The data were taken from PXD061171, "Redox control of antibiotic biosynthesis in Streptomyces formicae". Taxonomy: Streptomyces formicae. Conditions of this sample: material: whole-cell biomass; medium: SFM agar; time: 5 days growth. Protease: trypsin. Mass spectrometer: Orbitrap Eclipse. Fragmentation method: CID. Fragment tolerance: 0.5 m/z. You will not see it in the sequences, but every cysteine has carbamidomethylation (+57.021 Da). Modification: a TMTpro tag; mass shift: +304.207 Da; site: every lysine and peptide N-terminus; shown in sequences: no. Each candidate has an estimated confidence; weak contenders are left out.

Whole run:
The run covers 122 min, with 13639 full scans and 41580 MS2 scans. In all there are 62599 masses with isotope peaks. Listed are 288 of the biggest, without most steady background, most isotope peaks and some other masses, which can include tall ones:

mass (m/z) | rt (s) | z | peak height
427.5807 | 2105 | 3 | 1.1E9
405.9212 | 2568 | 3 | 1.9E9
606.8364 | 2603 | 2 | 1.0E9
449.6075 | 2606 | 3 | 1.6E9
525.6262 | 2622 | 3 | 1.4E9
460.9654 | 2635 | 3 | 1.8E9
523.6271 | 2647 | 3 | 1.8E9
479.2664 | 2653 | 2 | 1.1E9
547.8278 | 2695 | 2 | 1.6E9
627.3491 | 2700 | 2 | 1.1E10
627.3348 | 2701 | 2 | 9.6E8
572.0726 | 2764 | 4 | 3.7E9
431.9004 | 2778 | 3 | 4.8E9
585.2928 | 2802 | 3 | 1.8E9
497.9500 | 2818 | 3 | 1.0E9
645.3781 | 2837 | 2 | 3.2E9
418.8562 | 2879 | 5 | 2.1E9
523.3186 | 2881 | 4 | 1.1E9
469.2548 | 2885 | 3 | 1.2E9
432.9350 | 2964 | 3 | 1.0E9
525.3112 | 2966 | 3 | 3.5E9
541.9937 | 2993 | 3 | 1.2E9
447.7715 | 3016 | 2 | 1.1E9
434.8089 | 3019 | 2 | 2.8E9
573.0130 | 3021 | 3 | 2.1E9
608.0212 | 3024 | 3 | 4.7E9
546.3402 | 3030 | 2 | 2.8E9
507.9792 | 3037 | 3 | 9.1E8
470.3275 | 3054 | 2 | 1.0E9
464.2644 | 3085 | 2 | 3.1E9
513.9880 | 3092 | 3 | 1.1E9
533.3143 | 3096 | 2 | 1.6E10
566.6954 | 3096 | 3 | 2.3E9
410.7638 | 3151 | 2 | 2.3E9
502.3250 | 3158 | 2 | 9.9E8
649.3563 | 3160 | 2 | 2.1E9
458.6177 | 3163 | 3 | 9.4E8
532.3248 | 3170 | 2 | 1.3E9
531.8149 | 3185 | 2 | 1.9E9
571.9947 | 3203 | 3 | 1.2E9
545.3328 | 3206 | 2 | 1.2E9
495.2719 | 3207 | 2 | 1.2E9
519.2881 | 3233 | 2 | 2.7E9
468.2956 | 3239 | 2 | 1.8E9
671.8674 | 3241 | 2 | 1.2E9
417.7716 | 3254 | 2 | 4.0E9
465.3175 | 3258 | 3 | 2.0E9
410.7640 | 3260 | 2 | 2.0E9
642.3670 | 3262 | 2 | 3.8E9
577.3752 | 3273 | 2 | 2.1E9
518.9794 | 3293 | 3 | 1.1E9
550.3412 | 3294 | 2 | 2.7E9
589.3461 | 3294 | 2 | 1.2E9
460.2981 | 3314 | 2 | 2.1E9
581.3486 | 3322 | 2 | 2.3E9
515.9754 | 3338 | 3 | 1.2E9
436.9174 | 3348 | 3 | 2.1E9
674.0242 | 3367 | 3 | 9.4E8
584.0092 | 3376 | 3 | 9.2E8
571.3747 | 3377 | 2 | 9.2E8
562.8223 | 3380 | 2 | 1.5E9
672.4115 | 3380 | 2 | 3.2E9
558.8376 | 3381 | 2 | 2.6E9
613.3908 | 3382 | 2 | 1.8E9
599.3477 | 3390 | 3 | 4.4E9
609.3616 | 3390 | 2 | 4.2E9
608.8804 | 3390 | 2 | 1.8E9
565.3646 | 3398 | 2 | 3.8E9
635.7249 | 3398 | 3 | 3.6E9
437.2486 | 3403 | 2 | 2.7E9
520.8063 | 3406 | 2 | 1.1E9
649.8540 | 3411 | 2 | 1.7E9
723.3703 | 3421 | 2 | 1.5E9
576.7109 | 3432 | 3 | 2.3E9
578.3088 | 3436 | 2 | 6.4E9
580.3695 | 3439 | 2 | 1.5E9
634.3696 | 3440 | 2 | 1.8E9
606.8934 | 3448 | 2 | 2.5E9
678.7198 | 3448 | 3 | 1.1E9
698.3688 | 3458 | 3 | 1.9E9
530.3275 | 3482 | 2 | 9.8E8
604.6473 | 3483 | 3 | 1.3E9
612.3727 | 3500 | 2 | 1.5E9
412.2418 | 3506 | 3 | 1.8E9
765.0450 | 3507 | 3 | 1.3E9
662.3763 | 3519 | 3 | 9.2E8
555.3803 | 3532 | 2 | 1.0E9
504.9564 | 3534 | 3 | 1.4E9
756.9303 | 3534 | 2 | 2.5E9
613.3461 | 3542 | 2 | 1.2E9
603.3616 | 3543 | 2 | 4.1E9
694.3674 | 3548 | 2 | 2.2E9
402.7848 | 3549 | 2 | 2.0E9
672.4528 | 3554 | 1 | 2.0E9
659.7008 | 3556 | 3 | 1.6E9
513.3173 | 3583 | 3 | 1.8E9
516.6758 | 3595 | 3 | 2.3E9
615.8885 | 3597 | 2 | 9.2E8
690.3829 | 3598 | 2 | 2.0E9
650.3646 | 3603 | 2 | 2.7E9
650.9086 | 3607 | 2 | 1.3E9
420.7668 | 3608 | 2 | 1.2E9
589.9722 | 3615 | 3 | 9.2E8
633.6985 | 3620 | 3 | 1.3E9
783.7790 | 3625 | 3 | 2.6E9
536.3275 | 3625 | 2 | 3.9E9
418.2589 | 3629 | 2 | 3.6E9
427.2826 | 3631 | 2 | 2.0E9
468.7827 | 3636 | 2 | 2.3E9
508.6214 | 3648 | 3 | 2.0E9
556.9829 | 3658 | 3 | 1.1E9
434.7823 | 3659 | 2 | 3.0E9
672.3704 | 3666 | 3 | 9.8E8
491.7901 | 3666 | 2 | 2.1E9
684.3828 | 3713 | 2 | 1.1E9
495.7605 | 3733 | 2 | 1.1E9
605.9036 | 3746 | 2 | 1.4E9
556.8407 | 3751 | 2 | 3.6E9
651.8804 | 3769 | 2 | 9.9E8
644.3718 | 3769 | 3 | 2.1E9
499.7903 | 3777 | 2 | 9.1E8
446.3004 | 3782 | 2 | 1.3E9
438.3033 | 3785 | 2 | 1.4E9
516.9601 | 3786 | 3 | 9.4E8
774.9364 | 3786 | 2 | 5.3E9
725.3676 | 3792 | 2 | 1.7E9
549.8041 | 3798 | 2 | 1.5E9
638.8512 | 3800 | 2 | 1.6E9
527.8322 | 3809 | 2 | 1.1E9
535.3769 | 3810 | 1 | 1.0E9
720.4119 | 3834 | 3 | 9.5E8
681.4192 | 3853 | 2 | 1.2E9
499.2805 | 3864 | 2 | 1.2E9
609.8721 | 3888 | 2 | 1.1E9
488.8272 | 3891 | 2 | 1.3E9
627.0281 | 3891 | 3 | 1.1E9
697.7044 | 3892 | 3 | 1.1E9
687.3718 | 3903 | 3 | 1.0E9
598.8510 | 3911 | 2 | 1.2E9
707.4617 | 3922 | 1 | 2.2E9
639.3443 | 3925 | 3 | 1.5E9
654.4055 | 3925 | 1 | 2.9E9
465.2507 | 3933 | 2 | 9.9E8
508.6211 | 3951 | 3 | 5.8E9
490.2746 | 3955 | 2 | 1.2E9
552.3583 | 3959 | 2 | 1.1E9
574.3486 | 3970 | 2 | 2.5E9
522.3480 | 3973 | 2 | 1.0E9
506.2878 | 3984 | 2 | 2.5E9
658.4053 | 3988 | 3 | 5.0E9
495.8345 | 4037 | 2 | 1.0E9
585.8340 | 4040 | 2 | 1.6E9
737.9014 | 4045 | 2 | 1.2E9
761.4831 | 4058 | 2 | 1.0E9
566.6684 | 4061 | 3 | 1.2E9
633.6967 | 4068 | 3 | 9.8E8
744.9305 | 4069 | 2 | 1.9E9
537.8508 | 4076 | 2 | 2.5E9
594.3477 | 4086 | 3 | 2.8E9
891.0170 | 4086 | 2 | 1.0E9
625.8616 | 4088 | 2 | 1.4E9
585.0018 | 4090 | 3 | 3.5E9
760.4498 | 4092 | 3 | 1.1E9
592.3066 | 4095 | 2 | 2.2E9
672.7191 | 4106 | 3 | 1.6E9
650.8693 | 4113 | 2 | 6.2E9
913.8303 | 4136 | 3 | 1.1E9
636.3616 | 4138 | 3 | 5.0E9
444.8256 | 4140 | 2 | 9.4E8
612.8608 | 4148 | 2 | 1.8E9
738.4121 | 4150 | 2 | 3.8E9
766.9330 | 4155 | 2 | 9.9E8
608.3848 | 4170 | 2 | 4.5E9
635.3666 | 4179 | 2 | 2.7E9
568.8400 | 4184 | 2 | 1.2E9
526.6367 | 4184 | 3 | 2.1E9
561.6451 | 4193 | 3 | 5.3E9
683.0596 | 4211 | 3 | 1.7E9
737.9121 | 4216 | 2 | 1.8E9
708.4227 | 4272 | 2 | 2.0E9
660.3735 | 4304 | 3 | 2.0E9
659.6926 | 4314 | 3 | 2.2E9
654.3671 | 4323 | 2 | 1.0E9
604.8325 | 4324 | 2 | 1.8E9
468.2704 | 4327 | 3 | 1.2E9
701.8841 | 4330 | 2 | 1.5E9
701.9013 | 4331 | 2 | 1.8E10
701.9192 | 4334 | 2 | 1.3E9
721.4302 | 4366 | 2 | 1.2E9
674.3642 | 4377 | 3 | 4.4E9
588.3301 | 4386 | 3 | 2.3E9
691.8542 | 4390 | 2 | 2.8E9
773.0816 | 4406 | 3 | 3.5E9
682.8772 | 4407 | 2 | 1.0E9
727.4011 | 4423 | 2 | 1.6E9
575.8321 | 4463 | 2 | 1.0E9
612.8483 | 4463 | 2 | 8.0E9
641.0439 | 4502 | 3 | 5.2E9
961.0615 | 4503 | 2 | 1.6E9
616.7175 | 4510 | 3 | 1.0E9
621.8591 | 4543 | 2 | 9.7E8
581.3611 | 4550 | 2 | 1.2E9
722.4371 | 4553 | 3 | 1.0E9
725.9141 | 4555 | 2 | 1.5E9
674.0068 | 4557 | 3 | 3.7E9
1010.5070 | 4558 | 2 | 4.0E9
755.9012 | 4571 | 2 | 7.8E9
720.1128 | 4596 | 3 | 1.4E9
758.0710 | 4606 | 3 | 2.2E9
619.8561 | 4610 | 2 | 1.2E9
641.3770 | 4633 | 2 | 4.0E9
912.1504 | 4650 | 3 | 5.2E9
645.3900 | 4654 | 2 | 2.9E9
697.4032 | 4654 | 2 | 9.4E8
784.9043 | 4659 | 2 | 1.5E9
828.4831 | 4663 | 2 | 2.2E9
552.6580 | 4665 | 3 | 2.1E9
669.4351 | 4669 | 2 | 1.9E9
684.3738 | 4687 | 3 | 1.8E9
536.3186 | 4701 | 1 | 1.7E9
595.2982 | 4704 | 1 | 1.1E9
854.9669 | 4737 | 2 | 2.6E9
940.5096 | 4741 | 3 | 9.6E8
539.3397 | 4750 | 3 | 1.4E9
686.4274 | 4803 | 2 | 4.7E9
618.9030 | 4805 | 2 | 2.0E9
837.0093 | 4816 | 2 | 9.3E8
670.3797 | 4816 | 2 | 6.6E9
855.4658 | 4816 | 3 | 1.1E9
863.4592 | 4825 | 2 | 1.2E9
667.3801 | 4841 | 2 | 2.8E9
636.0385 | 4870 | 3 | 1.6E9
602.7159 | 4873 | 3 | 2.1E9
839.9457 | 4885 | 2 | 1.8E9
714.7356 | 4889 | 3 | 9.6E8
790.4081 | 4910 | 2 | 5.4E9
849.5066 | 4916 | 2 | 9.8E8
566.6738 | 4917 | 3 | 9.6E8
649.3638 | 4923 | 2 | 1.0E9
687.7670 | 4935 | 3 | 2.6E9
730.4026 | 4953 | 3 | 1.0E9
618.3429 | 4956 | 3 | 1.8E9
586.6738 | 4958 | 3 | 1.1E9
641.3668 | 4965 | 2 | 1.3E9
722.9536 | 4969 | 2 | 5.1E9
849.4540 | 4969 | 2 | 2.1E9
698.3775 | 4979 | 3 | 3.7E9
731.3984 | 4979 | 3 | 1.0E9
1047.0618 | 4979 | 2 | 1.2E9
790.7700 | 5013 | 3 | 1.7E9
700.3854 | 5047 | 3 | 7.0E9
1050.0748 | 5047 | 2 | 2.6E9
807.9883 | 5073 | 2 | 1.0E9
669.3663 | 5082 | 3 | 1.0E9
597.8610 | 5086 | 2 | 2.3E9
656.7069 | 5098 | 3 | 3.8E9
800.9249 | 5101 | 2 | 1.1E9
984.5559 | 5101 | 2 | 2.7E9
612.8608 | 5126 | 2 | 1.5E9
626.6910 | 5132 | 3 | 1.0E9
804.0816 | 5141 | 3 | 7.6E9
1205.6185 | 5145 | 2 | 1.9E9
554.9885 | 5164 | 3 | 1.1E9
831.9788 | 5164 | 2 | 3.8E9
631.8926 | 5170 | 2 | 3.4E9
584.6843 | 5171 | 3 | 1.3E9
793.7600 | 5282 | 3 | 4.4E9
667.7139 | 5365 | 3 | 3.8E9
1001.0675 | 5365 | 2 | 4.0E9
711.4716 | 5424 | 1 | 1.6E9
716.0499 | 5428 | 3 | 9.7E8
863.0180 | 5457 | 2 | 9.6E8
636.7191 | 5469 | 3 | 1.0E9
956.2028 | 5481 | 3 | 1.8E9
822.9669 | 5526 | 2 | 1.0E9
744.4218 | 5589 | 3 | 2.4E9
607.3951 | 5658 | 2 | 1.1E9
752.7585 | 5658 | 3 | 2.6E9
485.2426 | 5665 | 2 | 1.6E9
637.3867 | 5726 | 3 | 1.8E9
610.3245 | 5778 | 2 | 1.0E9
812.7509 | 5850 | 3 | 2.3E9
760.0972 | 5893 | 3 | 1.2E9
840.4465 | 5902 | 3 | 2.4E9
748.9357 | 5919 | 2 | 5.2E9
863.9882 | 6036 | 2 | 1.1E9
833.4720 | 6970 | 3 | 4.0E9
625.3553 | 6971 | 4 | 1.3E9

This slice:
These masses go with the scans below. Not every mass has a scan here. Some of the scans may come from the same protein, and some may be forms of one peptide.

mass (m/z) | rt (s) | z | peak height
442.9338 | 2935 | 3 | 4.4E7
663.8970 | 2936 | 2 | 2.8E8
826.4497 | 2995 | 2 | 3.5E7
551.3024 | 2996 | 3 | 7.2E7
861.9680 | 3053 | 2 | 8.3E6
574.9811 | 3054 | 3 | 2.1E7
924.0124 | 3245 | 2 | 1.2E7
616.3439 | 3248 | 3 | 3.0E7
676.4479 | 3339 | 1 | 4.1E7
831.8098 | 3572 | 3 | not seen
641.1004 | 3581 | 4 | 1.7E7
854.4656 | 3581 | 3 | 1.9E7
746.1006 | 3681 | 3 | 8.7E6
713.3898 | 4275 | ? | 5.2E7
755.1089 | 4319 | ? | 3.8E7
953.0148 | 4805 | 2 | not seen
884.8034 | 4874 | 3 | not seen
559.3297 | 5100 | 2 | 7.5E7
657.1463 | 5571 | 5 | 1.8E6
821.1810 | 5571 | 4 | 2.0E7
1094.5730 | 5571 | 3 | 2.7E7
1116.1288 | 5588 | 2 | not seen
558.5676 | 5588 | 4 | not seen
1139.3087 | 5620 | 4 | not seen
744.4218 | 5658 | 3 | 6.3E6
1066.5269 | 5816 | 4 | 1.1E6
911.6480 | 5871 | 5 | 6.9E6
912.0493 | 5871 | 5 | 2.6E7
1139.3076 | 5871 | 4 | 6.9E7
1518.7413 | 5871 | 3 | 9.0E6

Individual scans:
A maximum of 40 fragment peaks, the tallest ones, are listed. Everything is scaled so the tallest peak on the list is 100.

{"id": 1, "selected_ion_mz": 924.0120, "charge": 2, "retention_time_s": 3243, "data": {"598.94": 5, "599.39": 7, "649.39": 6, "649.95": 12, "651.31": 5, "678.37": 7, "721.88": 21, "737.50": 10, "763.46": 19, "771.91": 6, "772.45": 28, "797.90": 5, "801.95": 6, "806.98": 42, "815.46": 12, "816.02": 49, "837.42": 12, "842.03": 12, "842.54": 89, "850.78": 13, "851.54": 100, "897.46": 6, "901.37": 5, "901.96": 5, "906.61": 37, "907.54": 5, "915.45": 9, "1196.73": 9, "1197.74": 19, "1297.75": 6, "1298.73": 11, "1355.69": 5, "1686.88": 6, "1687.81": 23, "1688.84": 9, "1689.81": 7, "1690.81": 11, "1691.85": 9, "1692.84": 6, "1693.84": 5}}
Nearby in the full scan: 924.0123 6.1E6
Hits:
1. KLCSVTGSTSAQ: almost certain
Source protein: Glutamate-binding protein of ABC transporter system (KY5_5909c, A0A291QHD0)
Marked peaks: 649.39 = b6²⁺, 651.31 = y7, 737.50 = b1, 771.91 = b9²⁺, 815.46 = b10²⁺, 837.42 = y9, 850.78 = b2, 1196.73 = b5, 1297.75 = b6

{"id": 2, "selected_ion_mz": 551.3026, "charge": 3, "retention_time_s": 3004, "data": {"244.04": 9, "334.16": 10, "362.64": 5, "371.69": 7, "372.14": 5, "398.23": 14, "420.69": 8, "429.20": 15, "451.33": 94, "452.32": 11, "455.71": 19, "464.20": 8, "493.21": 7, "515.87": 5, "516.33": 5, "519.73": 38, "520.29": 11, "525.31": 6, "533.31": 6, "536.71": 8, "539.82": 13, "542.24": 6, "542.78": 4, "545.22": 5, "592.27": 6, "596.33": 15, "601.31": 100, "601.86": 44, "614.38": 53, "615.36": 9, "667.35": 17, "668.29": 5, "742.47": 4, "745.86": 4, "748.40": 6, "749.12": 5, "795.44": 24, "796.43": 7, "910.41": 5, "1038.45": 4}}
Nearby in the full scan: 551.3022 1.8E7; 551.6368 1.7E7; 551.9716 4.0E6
Hits:
1. GYAAQDQYK: almost certain
Source protein: Glutamate-binding protein of ABC transporter system (KY5_5909c, A0A291QHD0)
Marked peaks: 334.16 = b4²⁺ or a1, 371.69 = y3²⁺, 398.23 = b5²⁺, 429.20 = y4²⁺, 451.33 = y1, 452.32 = y1 13C, 455.71 = b6²⁺, 493.21 = y5²⁺, 519.73 = b7²⁺, 525.31 = b2, 592.27 = b8-H2O²⁺, 596.33 = b3, 601.31 = b8²⁺, 614.38 = y2, 615.36 = y2 13C, 667.35 = b4, 668.29 = b4 13C, 742.47 = y3, 795.44 = b5, 796.43 = b5 13C, 910.41 = b6, 1038.45 = b7

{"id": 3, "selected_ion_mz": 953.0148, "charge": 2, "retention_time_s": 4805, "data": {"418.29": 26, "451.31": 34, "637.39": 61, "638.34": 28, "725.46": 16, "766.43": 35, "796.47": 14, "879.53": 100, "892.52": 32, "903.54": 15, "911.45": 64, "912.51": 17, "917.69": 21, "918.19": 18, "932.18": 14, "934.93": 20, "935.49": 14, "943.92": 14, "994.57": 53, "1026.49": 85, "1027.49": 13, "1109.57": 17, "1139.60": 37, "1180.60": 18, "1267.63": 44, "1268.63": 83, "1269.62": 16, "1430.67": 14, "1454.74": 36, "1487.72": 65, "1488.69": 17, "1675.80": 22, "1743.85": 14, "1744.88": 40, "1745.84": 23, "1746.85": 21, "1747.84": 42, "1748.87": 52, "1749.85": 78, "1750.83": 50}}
Hits:
1. LGYSADDIEWK: almost certain
Source protein: Glutamate-binding protein of ABC transporter system (KY5_5909c, A0A291QHD0)
Marked peaks: 418.29 = b1, 451.31 = y1, 637.39 = y2, 638.34 = b3, 725.46 = b4, 766.43 = y3, 796.47 = b5, 879.53 = y4, 911.45 = b6, 912.51 = b6 13C, 943.92 = p-H2O²⁺, 994.57 = y5, 1026.49 = b7, 1027.49 = b7 13C, 1109.57 = y6, 1139.60 = b8, 1180.60 = y7, 1267.63 = y8, 1268.63 = b9, 1269.62 = b9 13C, 1430.67 = y9, 1454.74 = b10, 1487.72 = y10, 1488.69 = y10 13C

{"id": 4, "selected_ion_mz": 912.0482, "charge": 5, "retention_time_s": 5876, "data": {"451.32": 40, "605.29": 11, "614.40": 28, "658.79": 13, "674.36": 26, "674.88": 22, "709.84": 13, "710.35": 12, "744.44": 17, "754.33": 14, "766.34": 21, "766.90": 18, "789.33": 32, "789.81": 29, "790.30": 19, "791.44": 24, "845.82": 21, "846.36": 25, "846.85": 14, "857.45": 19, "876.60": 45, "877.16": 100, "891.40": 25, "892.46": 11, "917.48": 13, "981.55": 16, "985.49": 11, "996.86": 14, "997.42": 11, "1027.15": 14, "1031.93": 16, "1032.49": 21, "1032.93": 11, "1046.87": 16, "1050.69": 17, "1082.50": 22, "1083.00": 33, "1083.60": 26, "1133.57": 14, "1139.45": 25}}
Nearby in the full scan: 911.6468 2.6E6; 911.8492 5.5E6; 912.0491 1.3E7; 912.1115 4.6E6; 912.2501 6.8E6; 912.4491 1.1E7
Hits:
1. QYGTYSECINGLSSGAVDALTTDDSILAGYAAQDQYK as its M+2 isotope: more likely than not
2. QYGTYSECIN(+0.98)GLSSGAVDALTTDDSILAGYAAQDQYK as its M+1 isotope: less likely
Source protein: Glutamate-binding protein of ABC transporter system (KY5_5909c, A0A291QHD0)
Marked peaks, taking the likeliest candidate: 451.32 = y1, 614.40 = y2, 674.36 = y9²⁺, 709.84 = y10²⁺, 754.33 = b4, 789.33 = b11²⁺, 857.45 = y4, 917.48 = b5, 981.55 = y15²⁺, 985.49 = y5, 1083.00 = y17²⁺, 1133.57 = b7, 1139.45 = b19²⁺ or y18²⁺

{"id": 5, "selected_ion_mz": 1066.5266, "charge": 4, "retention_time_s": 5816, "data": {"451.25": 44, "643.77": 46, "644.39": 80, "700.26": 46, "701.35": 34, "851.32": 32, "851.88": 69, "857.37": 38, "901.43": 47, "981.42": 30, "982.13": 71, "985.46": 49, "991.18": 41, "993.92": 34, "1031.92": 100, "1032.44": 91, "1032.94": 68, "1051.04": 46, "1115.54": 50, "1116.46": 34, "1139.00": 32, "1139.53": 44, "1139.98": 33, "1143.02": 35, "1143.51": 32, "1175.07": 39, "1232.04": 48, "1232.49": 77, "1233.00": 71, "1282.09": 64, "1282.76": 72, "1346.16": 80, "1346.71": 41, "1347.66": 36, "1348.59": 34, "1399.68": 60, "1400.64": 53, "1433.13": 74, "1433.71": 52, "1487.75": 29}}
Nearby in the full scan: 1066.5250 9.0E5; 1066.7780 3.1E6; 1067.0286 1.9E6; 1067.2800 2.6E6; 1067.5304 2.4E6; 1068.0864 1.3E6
Hits:
1. GTYSECINGLSSGAVDALTTDDSILAGYAAQDQYK: highly likely
Source protein: Glutamate-binding protein of ABC transporter system (KY5_5909c, A0A291QHD0)
Marked peaks: 451.25 = y1, 857.37 = y4, 981.42 = y15²⁺, 985.46 = y5, 993.92 = b17²⁺, 1115.54 = b7, 1116.46 = b7 13C, 1139.53 = y18²⁺, 1175.07 = y19²⁺, 1232.49 = y20²⁺, 1282.09 = y21²⁺, 1346.16 = y23²⁺, 1399.68 = b10, 1400.64 = b10 13C, 1433.13 = y25²⁺

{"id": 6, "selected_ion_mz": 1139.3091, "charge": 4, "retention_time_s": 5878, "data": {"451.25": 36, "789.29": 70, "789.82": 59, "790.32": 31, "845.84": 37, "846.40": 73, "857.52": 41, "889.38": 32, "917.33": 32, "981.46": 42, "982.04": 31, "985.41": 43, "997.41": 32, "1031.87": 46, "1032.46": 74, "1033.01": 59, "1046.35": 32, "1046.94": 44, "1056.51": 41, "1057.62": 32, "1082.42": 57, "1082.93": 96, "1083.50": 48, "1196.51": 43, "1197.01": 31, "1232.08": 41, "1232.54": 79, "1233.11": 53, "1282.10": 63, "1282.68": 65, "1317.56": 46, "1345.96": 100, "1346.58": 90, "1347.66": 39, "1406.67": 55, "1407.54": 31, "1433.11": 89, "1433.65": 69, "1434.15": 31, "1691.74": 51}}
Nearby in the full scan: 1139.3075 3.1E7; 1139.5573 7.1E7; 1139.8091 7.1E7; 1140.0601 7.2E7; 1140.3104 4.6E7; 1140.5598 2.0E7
Compared with scan 5, this peptide measures about 291.13 Da heavier. The peaks in common include scan 5's y1, y4, y5, y15²⁺, y20²⁺, y21²⁺, y23²⁺ and y25²⁺. Shifted by that mass: scan 5's b7 to 1406.67 (b9 here).
Hits:
1. QYGTYSECINGLSSGAVDALTTDDSILAGYAAQDQYK: highly likely
Source protein: Glutamate-binding protein of ABC transporter system (KY5_5909c, A0A291QHD0)
Marked peaks: 451.25 = y1, 857.52 = y4, 917.33 = b5, 981.46 = y15²⁺, 985.41 = y5, 1056.51 = y6, 1057.62 = y6 13C, 1196.51 = b20²⁺, 1232.54 = y20²⁺, 1282.10 = y21²⁺, 1317.56 = y22²⁺, 1345.96 = y23²⁺, 1406.67 = b9, 1407.54 = b9 13C, 1433.11 = y25²⁺

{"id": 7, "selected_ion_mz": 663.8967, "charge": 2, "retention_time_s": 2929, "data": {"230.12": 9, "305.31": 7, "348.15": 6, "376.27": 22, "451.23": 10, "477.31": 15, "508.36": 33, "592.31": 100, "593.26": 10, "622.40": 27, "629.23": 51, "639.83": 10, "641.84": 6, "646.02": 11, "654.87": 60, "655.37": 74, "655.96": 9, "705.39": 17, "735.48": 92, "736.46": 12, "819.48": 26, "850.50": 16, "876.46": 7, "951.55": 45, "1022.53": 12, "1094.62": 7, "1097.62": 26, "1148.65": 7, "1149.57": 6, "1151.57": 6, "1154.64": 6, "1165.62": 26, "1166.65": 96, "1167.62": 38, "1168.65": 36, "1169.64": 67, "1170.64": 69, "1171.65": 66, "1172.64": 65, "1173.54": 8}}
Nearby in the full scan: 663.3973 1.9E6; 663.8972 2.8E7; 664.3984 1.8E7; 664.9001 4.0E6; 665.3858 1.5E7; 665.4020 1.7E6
Hits:
1. ATDLNGK: almost certain
Source protein: Glutamate-binding protein of ABC transporter system (KY5_5909c, A0A291QHD0)
Marked peaks: 348.15 = a1, 376.27 = b1, 451.23 = y1, 477.31 = b2, 508.36 = y2, 592.31 = b3, 593.26 = b3 13C, 622.40 = y3, 655.37 = p-H2O²⁺, 705.39 = b4, 735.48 = y4, 736.46 = y4 13C, 819.48 = b5, 850.50 = y5, 876.46 = b6, 951.55 = y6

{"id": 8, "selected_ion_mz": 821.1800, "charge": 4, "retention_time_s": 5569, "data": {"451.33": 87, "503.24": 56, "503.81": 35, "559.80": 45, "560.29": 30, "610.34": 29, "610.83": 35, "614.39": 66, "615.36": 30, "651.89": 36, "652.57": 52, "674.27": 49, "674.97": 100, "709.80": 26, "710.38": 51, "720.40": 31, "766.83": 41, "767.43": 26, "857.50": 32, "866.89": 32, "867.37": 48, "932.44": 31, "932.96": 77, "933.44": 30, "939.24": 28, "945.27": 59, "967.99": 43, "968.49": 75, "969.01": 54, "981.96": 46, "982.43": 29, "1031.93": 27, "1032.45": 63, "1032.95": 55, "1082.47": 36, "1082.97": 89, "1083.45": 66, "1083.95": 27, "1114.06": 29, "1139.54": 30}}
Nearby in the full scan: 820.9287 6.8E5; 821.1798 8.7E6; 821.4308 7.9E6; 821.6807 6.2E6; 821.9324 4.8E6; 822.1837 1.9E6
Relative to scan 5, the neutral mass is about 981.39 Da lighter. The peaks in common include that scan's y1, y4 and y18²⁺.
Hits:
1. LSSGAVDALTTDDSILAGYAAQDQYK: highly likely
Source protein: Glutamate-binding protein of ABC transporter system (KY5_5909c, A0A291QHD0)
Marked peaks: 451.33 = y1, 610.34 = b10²⁺, 614.39 = y2, 615.36 = y2 13C, 709.80 = y10²⁺, 720.40 = b5, 857.50 = y4, 866.89 = y13²⁺ or b15-H2O²⁺, 932.96 = b16²⁺, 967.99 = b17²⁺, 981.96 = y15²⁺, 1032.45 = y16²⁺, 1082.97 = y17²⁺, 1114.06 = b20²⁺, 1139.54 = y18²⁺

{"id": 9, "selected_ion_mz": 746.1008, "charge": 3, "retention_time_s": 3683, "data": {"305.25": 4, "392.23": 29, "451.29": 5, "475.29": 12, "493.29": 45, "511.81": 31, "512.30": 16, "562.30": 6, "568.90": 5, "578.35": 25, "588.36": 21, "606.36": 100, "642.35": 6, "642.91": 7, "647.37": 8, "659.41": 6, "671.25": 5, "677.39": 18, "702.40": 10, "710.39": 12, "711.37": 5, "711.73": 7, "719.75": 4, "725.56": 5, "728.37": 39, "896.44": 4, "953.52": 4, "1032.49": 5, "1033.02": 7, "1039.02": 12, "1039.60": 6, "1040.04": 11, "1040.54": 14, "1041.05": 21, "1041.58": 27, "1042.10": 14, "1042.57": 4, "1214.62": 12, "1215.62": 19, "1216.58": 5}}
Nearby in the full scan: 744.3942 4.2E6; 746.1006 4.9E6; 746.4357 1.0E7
Hits:
1. AVKDNFGPANYK: almost certain
Source protein: Glutamate-binding protein of ABC transporter system (KY5_5909c, A0A291QHD0)
Marked peaks: 451.29 = y1, 475.29 = b2, 511.81 = b4²⁺, 568.90 = b5²⁺, 588.36 = y10³⁺, 642.35 = b6²⁺, 671.25 = b7²⁺, 710.39 = y3-H2O or b8-H2O²⁺, 719.75 = b8²⁺, 728.37 = y3, 896.44 = y5, 953.52 = y6, 1214.62 = y8

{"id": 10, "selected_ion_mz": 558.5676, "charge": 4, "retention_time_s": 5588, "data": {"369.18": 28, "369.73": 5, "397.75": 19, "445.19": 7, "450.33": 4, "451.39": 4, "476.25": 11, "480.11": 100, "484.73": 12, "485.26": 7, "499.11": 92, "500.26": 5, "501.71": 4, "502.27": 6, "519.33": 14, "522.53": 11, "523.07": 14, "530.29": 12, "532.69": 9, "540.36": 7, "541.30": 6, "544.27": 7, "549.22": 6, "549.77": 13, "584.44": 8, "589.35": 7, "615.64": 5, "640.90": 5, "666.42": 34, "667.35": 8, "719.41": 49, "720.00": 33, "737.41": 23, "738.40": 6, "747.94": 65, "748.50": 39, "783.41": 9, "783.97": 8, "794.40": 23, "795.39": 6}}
Hits:
1. VDFAGPYLLAHQDLLVR: almost certain
Source protein: Glutamate-binding protein of ABC transporter system (KY5_5909c, A0A291QHD0)
Marked peaks: 369.18 = y3-H2O or b4²⁺, 476.25 = y8²⁺, 480.11 = y12³⁺, 499.11 = y13³⁺, 519.33 = b2, 532.69 = y9²⁺, 584.44 = b8²⁺, 589.35 = y10²⁺, 640.90 = b9²⁺, 666.42 = b3, 667.35 = b3 13C, 719.41 = y12²⁺, 737.41 = b4, 738.40 = b4 13C, 747.94 = y13²⁺, 783.41 = y14²⁺, 794.40 = b5, 795.39 = b5 13C

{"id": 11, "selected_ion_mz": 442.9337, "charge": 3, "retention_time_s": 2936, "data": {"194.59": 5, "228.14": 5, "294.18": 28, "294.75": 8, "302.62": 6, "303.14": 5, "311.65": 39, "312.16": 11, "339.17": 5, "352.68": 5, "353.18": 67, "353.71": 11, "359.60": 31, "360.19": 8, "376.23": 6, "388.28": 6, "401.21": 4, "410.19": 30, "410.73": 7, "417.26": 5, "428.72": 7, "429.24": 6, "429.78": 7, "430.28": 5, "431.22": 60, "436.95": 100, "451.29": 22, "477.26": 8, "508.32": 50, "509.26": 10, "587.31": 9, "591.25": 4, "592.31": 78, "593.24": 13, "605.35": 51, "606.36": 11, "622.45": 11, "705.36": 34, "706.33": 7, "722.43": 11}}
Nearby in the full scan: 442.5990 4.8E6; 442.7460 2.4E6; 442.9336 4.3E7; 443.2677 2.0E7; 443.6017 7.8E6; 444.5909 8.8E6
The same neutral mass as scan 7, at another charge and at about the same time. Shared peaks include scan 7's b1, b2, b3, b4, y1, y2 and y3.
Hits:
1. ATDLNGK: almost certain
Source protein: Glutamate-binding protein of ABC transporter system (KY5_5909c, A0A291QHD0)
Marked peaks: 311.65 = y3²⁺, 353.18 = b4²⁺, 376.23 = b1, 401.21 = b5-H2O²⁺, 410.19 = b5²⁺, 429.78 = b6-H2O²⁺, 436.95 = p-H2O³⁺, 451.29 = y1, 477.26 = b2, 508.32 = y2, 509.26 = y2 13C, 592.31 = b3, 593.24 = b3 13C, 605.35 = y3-NH3, 606.36 = y3-NH3 13C, 622.45 = y3, 705.36 = b4, 706.33 = b4 13C

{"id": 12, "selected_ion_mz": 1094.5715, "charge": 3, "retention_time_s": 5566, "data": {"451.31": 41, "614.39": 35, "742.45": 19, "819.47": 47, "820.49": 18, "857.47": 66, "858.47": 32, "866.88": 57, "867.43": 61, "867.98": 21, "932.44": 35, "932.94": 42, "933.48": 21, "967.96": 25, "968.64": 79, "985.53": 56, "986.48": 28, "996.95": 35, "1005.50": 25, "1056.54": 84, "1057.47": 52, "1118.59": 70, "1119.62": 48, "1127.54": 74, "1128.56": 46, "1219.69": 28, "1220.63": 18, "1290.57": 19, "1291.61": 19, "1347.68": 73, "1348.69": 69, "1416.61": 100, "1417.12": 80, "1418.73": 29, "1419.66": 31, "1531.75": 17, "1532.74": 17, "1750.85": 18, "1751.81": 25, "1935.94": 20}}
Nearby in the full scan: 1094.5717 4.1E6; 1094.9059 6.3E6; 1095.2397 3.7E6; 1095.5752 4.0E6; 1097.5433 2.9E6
Same neutral mass as scan 8, in a different charge state and at about the same time. Recurring here: scan 8's b16²⁺, b17²⁺, y1, y2 and y4.
Hits:
1. LSSGAVDALTTDDSILAGYAAQDQYK: almost certain
Source protein: Glutamate-binding protein of ABC transporter system (KY5_5909c, A0A291QHD0)
Marked peaks: 451.31 = y1, 614.39 = y2, 742.45 = y3, 819.47 = b6 or b14²⁺, 857.47 = y4, 858.47 = y4 13C, 866.88 = y13²⁺ or b15-H2O²⁺, 932.94 = b16²⁺, 967.96 = b17²⁺, 985.53 = y5, 986.48 = y5 13C, 996.95 = b18²⁺, 1005.50 = b8, 1056.54 = y6, 1057.47 = y6 13C, 1118.59 = b9, 1119.62 = b9 13C, 1127.54 = y7, 1128.56 = y7 13C, 1219.69 = b10, 1220.63 = b10 13C, 1290.57 = y8, 1291.61 = y8 13C, 1347.68 = y9, 1348.69 = y9 13C, 1416.61 = b25²⁺, 1418.73 = y10, 1419.66 = y10 13C, 1531.75 = y11, 1532.74 = y11 13C, 1750.85 = b15

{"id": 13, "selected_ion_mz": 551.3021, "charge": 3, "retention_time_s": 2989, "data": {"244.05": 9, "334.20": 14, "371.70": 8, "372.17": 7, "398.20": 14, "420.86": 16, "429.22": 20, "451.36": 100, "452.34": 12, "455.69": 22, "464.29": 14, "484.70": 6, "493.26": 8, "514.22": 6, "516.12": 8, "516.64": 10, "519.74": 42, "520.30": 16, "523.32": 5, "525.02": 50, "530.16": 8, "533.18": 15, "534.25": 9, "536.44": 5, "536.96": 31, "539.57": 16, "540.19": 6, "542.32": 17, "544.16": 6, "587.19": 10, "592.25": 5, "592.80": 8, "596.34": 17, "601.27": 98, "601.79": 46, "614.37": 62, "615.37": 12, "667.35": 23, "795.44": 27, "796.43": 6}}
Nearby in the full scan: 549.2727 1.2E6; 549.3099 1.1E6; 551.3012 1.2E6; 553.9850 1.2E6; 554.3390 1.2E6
Same precursor as scan 2 and at about the same time. Recurring here: that scan's b6²⁺, b7²⁺, b8²⁺, y1, y2, y3²⁺, y4²⁺ and y5²⁺.
Hits:
1. GYAAQDQYK: almost certain
Source protein: Glutamate-binding protein of ABC transporter system (KY5_5909c, A0A291QHD0)
Marked peaks: 334.20 = a1 or b4²⁺, 371.70 = y3²⁺, 398.20 = b5²⁺, 429.22 = y4²⁺, 451.36 = y1, 452.34 = y1 13C, 455.69 = b6²⁺, 493.26 = y5²⁺, 519.74 = b7²⁺, 592.25 = b8-H2O²⁺, 596.34 = b3, 601.27 = b8²⁺, 614.37 = y2, 615.37 = y2 13C, 667.35 = b4, 795.44 = b5, 796.43 = b5 13C

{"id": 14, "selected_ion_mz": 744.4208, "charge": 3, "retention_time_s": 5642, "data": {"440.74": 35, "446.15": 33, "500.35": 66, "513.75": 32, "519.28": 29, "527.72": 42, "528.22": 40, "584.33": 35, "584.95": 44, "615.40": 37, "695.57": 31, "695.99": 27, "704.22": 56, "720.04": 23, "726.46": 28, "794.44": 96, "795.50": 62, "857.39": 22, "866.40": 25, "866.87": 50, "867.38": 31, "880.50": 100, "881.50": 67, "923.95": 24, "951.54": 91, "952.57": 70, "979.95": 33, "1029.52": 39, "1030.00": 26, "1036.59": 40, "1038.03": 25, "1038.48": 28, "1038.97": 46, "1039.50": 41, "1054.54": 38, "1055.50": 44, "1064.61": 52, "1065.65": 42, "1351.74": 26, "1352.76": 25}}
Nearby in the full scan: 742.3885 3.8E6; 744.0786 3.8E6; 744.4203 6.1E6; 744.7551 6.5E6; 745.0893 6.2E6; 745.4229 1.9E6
Same neutral mass as scan 10, at another charge. Shared peaks include scan 10's b2, b5 and b8²⁺.
Hits:
1. VDFAGPYLLAHQDLLVR: almost certain
Source protein: Glutamate-binding protein of ABC transporter system (KY5_5909c, A0A291QHD0)
Marked peaks: 440.74 = y7²⁺, 500.35 = y4, 519.28 = b2, 584.33 = b8²⁺, 615.40 = y5, 726.46 = y6-NH3, 794.44 = b5, 795.50 = b5 13C, 857.39 = y15²⁺ or b13-H2O²⁺, 866.87 = b13²⁺, 880.50 = y7, 881.50 = y7 13C, 951.54 = y8, 952.57 = y8 13C, 979.95 = b15²⁺, 1029.52 = b16²⁺, 1036.59 = b7-H2O, 1054.54 = b7, 1064.61 = y9, 1065.65 = y9 13C, 1351.74 = b10, 1352.76 = b10 13C

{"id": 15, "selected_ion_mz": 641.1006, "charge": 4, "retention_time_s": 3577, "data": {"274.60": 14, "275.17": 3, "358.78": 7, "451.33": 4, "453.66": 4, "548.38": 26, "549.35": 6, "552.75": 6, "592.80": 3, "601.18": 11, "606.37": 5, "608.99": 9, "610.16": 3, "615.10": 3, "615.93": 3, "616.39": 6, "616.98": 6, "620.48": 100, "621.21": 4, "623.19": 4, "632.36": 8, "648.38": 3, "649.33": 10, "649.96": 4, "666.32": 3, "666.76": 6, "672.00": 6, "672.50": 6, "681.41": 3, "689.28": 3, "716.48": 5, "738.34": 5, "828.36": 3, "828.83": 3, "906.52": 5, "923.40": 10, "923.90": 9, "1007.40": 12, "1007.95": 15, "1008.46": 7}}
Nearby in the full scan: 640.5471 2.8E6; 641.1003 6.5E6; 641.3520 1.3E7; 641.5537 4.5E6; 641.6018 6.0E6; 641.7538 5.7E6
Hits:
1. DNFGPAN(+0.98)YKNDPAPK: about even
2. DNFGPANYKN(+0.98)DPAPK: less likely
Source protein: Glutamate-binding protein of ABC transporter system (KY5_5909c, A0A291QHD0), if the peptide is right
Marked peaks, taking the likeliest candidate: 274.60 = y2²⁺, 358.78 = y4²⁺, 451.33 = y1, 548.38 = y2, 549.35 = y2 13C, 592.80 = b8²⁺, 608.99 = y11³⁺, 681.41 = b3, 716.48 = y4, 738.34 = b4, 906.52 = b6, 923.40 = b11²⁺, 1007.95 = b13²⁺

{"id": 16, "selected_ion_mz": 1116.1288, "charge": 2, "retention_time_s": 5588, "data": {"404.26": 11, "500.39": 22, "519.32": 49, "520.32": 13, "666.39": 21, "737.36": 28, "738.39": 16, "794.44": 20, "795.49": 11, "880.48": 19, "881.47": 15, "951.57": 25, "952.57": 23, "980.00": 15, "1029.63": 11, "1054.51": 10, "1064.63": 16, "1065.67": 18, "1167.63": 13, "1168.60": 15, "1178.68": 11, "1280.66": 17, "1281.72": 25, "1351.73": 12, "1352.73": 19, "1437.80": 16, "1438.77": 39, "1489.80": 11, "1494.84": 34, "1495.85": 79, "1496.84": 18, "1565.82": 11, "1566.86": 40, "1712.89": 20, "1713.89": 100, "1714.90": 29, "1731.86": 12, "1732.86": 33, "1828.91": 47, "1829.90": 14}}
The same neutral mass as scan 10, at another charge and at about the same time. Shared peaks include scan 10's b2, b3, b4 and b5.
Hits:
1. VDFAGPYLLAHQDLLVR: almost certain
Source protein: Glutamate-binding protein of ABC transporter system (KY5_5909c, A0A291QHD0)
Marked peaks: 404.26 = b1, 500.39 = y4, 519.32 = b2, 520.32 = b2 13C, 666.39 = b3, 737.36 = b4, 738.39 = b4 13C, 794.44 = b5, 795.49 = b5 13C, 880.48 = y7, 951.57 = y8, 1054.51 = b7, 1064.63 = y9, 1167.63 = b8, 1280.66 = b9, 1351.73 = b10, 1437.80 = y12, 1494.84 = y13, 1565.82 = y14, 1712.89 = y15, 1713.89 = b13-H2O, 1731.86 = b13

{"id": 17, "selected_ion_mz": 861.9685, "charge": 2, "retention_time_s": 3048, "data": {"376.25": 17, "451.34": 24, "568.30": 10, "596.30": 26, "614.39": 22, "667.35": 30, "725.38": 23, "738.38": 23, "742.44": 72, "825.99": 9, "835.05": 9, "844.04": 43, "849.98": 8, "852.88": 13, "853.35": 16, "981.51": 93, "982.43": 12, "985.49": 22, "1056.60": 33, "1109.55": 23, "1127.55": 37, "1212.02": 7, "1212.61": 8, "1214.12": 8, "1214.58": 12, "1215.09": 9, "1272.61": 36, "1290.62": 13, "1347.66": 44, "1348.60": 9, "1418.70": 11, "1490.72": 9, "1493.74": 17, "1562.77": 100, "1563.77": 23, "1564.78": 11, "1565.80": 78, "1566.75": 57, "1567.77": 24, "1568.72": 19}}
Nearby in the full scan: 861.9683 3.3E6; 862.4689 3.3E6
Against scan 2, the neutral mass is about 71.04 Da heavier. The peaks in common include scan 2's y1, y2 and y3. Shifted by that mass: that scan's b2 to 596.30 (b3 here), b3 to 667.35 (b4 here), b4 to 738.38 (b5 here), b6 to 981.51 (b7 here), b7 to 1109.55 (b8 here).
Hits:
1. AGYAAQDQYK: almost certain
Source protein: Glutamate-binding protein of ABC transporter system (KY5_5909c, A0A291QHD0)
Marked peaks: 376.25 = b1, 451.34 = y1, 568.30 = a3, 596.30 = b3, 614.39 = y2, 667.35 = b4, 725.38 = y3-NH3, 738.38 = b5, 742.44 = y3, 852.88 = p-H2O²⁺, 981.51 = b7, 982.43 = b7 13C, 985.49 = y5, 1056.60 = y6, 1109.55 = b8, 1127.55 = y7, 1272.61 = b9, 1290.62 = y8, 1347.66 = y9, 1348.60 = y9 13C

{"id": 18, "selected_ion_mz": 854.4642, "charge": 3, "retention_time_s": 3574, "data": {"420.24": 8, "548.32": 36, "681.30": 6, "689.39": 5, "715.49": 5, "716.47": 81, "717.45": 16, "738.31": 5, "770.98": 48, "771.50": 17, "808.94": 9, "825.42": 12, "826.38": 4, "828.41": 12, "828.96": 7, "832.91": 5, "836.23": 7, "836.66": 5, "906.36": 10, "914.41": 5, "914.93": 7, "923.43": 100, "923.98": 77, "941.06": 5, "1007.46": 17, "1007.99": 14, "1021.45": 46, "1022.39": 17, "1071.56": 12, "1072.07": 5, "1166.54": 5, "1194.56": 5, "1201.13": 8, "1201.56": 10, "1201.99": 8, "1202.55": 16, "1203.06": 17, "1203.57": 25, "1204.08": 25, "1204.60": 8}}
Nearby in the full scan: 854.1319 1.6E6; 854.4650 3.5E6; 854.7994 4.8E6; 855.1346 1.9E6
Hits:
1. DNFGPAN(+0.98)YKNDPAPK: almost certain
Source protein: Glutamate-binding protein of ABC transporter system (KY5_5909c, A0A291QHD0)
Marked peaks: 420.24 = b1, 548.32 = y2, 681.30 = b3, 689.39 = y7²⁺, 716.47 = y4, 717.45 = y4 13C, 738.31 = b4, 770.98 = y8²⁺, 808.94 = b9²⁺, 828.41 = y9²⁺, 906.36 = b6, 914.41 = b11-H2O²⁺, 923.43 = b11²⁺, 941.06 = y12²⁺, 1007.46 = b13²⁺, 1021.45 = b7, 1022.39 = b7 13C, 1071.56 = y14²⁺, 1166.54 = b8-H2O

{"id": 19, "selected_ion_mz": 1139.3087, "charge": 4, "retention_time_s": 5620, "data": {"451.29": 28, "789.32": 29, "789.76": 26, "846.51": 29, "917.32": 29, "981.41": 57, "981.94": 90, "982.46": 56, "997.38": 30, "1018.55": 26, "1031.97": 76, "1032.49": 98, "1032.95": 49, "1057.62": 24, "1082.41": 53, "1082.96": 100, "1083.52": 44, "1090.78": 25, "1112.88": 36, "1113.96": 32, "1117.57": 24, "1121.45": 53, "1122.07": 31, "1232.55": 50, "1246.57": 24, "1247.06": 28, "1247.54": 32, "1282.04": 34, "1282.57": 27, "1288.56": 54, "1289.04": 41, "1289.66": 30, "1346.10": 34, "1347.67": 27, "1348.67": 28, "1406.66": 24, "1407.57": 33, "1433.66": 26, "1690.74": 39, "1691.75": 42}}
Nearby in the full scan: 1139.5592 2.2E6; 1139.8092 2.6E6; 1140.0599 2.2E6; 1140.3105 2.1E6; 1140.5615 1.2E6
Same precursor as scan 6, but 4 min earlier. The peaks in common include scan 6's b5, b9, y1, y15²⁺, y20²⁺ and y21²⁺.
Hits:
1. QYGTYSECINGLSSGAVDALTTDDSILAGYAAQDQYK: highly likely
Source protein: Glutamate-binding protein of ABC transporter system (KY5_5909c, A0A291QHD0)
Marked peaks: 451.29 = y1, 789.32 = b11²⁺, 917.32 = b5, 981.41 = y15²⁺, 1031.97 = y16²⁺, 1232.55 = y20²⁺, 1247.06 = b21²⁺, 1282.04 = y21²⁺, 1347.67 = y9, 1348.67 = y9 13C, 1406.66 = b9, 1690.74 = b12, 1691.75 = b12 13C

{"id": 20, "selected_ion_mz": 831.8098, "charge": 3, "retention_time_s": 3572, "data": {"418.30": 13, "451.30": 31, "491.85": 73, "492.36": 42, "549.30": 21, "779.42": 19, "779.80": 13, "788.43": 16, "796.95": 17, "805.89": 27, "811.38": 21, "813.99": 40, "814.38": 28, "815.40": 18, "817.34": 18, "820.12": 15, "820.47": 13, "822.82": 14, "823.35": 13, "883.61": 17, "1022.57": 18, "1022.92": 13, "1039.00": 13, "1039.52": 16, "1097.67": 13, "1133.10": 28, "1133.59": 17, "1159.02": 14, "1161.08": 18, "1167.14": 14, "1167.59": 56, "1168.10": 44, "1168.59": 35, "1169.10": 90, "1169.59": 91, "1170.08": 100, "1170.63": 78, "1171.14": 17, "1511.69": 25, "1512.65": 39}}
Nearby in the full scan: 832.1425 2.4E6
Hits:
1. LCSVTGSTSAQN(+0.98)VKK: more likely than not
Source protein: Glutamate-binding protein of ABC transporter system (KY5_5909c, A0A291QHD0), if the peptide is right
Marked peaks: 418.30 = b1, 451.30 = y1, 491.85 = y3²⁺, 549.30 = y4²⁺, 796.95 = b13-H2O²⁺, 805.89 = b13²⁺ or y10-H2O²⁺, 883.61 = y2, 1039.00 = y14²⁺, 1097.67 = y4, 1511.69 = b12

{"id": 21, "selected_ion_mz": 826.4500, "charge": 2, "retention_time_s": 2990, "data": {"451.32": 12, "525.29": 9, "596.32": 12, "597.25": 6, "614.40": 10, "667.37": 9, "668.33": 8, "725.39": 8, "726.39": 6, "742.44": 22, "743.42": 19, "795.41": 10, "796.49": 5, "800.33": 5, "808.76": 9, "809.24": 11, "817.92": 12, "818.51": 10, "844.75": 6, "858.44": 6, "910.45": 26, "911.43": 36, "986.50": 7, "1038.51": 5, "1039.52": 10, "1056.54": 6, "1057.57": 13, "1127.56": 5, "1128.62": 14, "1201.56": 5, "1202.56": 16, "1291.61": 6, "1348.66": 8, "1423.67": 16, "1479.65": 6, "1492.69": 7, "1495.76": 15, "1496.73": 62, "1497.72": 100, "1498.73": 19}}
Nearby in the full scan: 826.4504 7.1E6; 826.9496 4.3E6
Same neutral mass as scan 2, at another charge and at about the same time. Recurring here: scan 2's b2, b3, b4, b5, b6, y1, y2 and y3.
Hits:
1. GYAAQDQYK: almost certain
Source protein: Glutamate-binding protein of ABC transporter system (KY5_5909c, A0A291QHD0)
Marked peaks: 451.32 = y1, 525.29 = b2, 596.32 = b3, 614.40 = y2, 667.37 = b4, 725.39 = y3-NH3, 742.44 = y3, 795.41 = b5, 796.49 = b5 13C, 910.45 = b6, 1039.52 = y6-NH3, 1056.54 = y6, 1127.56 = y7, 1201.56 = b8

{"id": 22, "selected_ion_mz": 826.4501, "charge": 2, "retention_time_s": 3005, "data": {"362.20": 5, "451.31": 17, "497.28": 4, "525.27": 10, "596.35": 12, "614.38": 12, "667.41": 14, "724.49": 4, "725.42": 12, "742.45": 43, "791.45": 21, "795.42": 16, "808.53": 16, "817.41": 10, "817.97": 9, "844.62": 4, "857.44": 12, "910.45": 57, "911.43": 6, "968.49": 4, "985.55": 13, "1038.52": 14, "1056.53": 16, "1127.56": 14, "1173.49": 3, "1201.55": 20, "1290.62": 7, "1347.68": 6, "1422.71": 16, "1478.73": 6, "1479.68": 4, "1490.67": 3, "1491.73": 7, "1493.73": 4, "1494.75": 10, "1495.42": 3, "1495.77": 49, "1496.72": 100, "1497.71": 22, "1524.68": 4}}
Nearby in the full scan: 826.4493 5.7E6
Same precursor as scan 21 and at about the same time. Shared peaks include scan 21's b5, b6, b8, y1, y2, y3, y6 and y7.
Hits:
1. GYAAQDQYK: almost certain
Source protein: Glutamate-binding protein of ABC transporter system (KY5_5909c, A0A291QHD0)
Marked peaks: 362.20 = b1, 451.31 = y1, 497.28 = a2, 525.27 = b2, 596.35 = b3, 614.38 = y2, 667.41 = b4, 724.49 = y3-H2O, 725.42 = y3-NH3, 742.45 = y3, 795.42 = b5, 817.41 = p-H2O²⁺, 857.44 = y4, 910.45 = b6, 911.43 = b6 13C, 968.49 = y5-NH3, 985.55 = y5, 1038.52 = b7, 1056.53 = y6, 1127.56 = y7, 1173.49 = a8, 1201.55 = b8, 1290.62 = y8

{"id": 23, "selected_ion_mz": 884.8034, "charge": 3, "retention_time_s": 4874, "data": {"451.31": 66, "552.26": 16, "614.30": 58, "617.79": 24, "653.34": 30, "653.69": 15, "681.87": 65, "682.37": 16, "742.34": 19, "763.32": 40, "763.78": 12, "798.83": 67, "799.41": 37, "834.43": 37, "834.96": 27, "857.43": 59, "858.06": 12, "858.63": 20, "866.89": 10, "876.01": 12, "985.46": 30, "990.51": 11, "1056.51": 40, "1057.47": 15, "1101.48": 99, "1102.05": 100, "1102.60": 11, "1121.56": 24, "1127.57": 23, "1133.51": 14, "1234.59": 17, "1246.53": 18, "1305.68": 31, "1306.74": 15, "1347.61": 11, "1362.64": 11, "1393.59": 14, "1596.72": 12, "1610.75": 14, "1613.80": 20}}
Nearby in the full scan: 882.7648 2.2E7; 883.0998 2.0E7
Compared with scan 8, this peptide measures about 629.30 Da lighter. Shared peaks include scan 8's y1, y2 and y4. Moved by the same mass, divided by the ion's charge: that scan's b17²⁺ to 653.34 (b10²⁺ here).
Hits:
1. ALTTDDSILAGYAAQDQYK: almost certain
Source protein: Glutamate-binding protein of ABC transporter system (KY5_5909c, A0A291QHD0)
Marked peaks: 451.31 = y1, 614.30 = y2, 617.79 = b9²⁺, 653.34 = b10²⁺, 681.87 = b11²⁺, 742.34 = y3, 763.32 = b12²⁺, 798.83 = b13²⁺, 834.43 = b14²⁺, 857.43 = y4, 866.89 = y13²⁺, 985.46 = y5, 990.51 = b7-H2O, 1056.51 = y6, 1057.47 = y6 13C, 1102.05 = b18²⁺, 1121.56 = b8, 1127.57 = y7, 1234.59 = b9, 1305.68 = b10, 1306.74 = b10 13C, 1347.61 = y9, 1362.64 = b11, 1596.72 = b13

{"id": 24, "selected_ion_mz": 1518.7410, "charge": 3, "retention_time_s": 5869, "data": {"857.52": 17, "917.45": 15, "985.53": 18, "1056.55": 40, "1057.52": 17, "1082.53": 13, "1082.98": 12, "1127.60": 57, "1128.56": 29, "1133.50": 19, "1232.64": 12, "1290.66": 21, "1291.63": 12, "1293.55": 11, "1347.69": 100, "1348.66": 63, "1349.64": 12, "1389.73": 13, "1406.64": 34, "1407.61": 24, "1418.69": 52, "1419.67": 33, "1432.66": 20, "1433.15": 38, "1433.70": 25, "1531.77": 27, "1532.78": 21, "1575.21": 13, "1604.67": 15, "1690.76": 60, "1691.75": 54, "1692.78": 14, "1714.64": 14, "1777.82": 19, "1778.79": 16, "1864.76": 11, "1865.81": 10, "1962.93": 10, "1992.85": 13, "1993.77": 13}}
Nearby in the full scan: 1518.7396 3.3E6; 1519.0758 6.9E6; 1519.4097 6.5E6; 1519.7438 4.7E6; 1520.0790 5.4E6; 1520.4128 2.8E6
Same neutral mass as scan 19, in a different charge state, but 4 min later. Shared peaks include scan 19's b5, b9, b12 and y9.
Hits:
1. QYGTYSECINGLSSGAVDALTTDDSILAGYAAQDQYK: highly likely
Source protein: Glutamate-binding protein of ABC transporter system (KY5_5909c, A0A291QHD0)
Marked peaks: 857.52 = y4, 917.45 = b5, 985.53 = y5, 1056.55 = y6, 1057.52 = y6 13C, 1082.53 = y17²⁺, 1127.60 = y7, 1128.56 = y7 13C, 1133.50 = b7, 1290.66 = y8, 1291.63 = y8 13C, 1293.55 = b8, 1347.69 = y9, 1348.66 = y9 13C, 1406.64 = b9, 1407.61 = b9 13C, 1418.69 = y10, 1419.67 = y10 13C, 1433.15 = y25²⁺, 1531.77 = y11, 1532.78 = y11 13C, 1575.21 = y28²⁺, 1604.67 = b28²⁺, 1690.76 = b12, 1691.75 = b12 13C, 1714.64 = b30²⁺, 1777.82 = b13, 1778.79 = b13 13C, 1864.76 = b14, 1865.81 = b14 13C, 1992.85 = b16, 1993.77 = b16 13C

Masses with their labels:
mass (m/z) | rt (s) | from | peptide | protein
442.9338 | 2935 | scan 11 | ATDLNGK | Glutamate-binding protein of ABC transporter system (A0A291QHD0)
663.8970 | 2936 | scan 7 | ATDLNGK | Glutamate-binding protein of ABC transporter system (A0A291QHD0)
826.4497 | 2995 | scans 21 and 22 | GYAAQDQYK | Glutamate-binding protein of ABC transporter system (A0A291QHD0)
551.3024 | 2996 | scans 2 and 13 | GYAAQDQYK | Glutamate-binding protein of ABC transporter system (A0A291QHD0)
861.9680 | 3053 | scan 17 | AGYAAQDQYK | Glutamate-binding protein of ABC transporter system (A0A291QHD0)
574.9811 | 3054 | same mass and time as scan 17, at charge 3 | AGYAAQDQYK | Glutamate-binding protein of ABC transporter system (A0A291QHD0)
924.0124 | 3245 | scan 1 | KLCSVTGSTSAQ | Glutamate-binding protein of ABC transporter system (A0A291QHD0)
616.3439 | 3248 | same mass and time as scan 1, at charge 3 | KLCSVTGSTSAQ | Glutamate-binding protein of ABC transporter system (A0A291QHD0)
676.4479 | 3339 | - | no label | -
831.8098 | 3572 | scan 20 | LCSVTGSTSAQN(+0.98)VKK (uncertain) | Glutamate-binding protein of ABC transporter system (A0A291QHD0), if the peptide is right
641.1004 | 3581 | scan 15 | DNFGPAN(+0.98)YKNDPAPK (uncertain) | Glutamate-binding protein of ABC transporter system (A0A291QHD0), if the peptide is right
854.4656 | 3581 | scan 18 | DNFGPAN(+0.98)YKNDPAPK | Glutamate-binding protein of ABC transporter system (A0A291QHD0)
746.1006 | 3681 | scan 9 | AVKDNFGPANYK | Glutamate-binding protein of ABC transporter system (A0A291QHD0)
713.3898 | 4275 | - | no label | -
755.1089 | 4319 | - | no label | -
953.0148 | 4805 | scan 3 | LGYSADDIEWK | Glutamate-binding protein of ABC transporter system (A0A291QHD0)
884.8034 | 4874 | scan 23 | ALTTDDSILAGYAAQDQYK | Glutamate-binding protein of ABC transporter system (A0A291QHD0)
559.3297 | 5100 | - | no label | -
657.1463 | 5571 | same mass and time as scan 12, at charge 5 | LSSGAVDALTTDDSILAGYAAQDQYK | Glutamate-binding protein of ABC transporter system (A0A291QHD0)
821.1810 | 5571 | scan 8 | LSSGAVDALTTDDSILAGYAAQDQYK | Glutamate-binding protein of ABC transporter system (A0A291QHD0)
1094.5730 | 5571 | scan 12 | LSSGAVDALTTDDSILAGYAAQDQYK | Glutamate-binding protein of ABC transporter system (A0A291QHD0)
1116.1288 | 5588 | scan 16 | VDFAGPYLLAHQDLLVR | Glutamate-binding protein of ABC transporter system (A0A291QHD0)
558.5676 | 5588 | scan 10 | VDFAGPYLLAHQDLLVR | Glutamate-binding protein of ABC transporter system (A0A291QHD0)
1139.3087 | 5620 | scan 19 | QYGTYSECINGLSSGAVDALTTDDSILAGYAAQDQYK | Glutamate-binding protein of ABC transporter system (A0A291QHD0)
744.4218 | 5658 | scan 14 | VDFAGPYLLAHQDLLVR | Glutamate-binding protein of ABC transporter system (A0A291QHD0)
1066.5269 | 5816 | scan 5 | GTYSECINGLSSGAVDALTTDDSILAGYAAQDQYK | Glutamate-binding protein of ABC transporter system (A0A291QHD0)
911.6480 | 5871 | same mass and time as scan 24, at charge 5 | QYGTYSECINGLSSGAVDALTTDDSILAGYAAQDQYK | Glutamate-binding protein of ABC transporter system (A0A291QHD0)
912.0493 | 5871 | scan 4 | QYGTYSECINGLSSGAVDALTTDDSILAGYAAQDQYK as its M+2 isotope (uncertain) | Glutamate-binding protein of ABC transporter system (A0A291QHD0)
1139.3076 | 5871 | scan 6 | QYGTYSECINGLSSGAVDALTTDDSILAGYAAQDQYK | Glutamate-binding protein of ABC transporter system (A0A291QHD0)
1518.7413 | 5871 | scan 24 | QYGTYSECINGLSSGAVDALTTDDSILAGYAAQDQYK | Glutamate-binding protein of ABC transporter system (A0A291QHD0)

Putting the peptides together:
- Scans 1, 2, 3, 4, 5, 6, 7, 8, 9, 10, 11, 12, 13, 14, 16, 17, 18, 19, 21, 22, 23 and 24: 12 peptides of Glutamate-binding protein of ABC transporter system (KY5_5909c, A0A291QHD0). These scans cover residues 73-83, 116-132, 140-158, 172-208 and 254-271 of its 277 residues. Scans 15 and 20 may belong here too.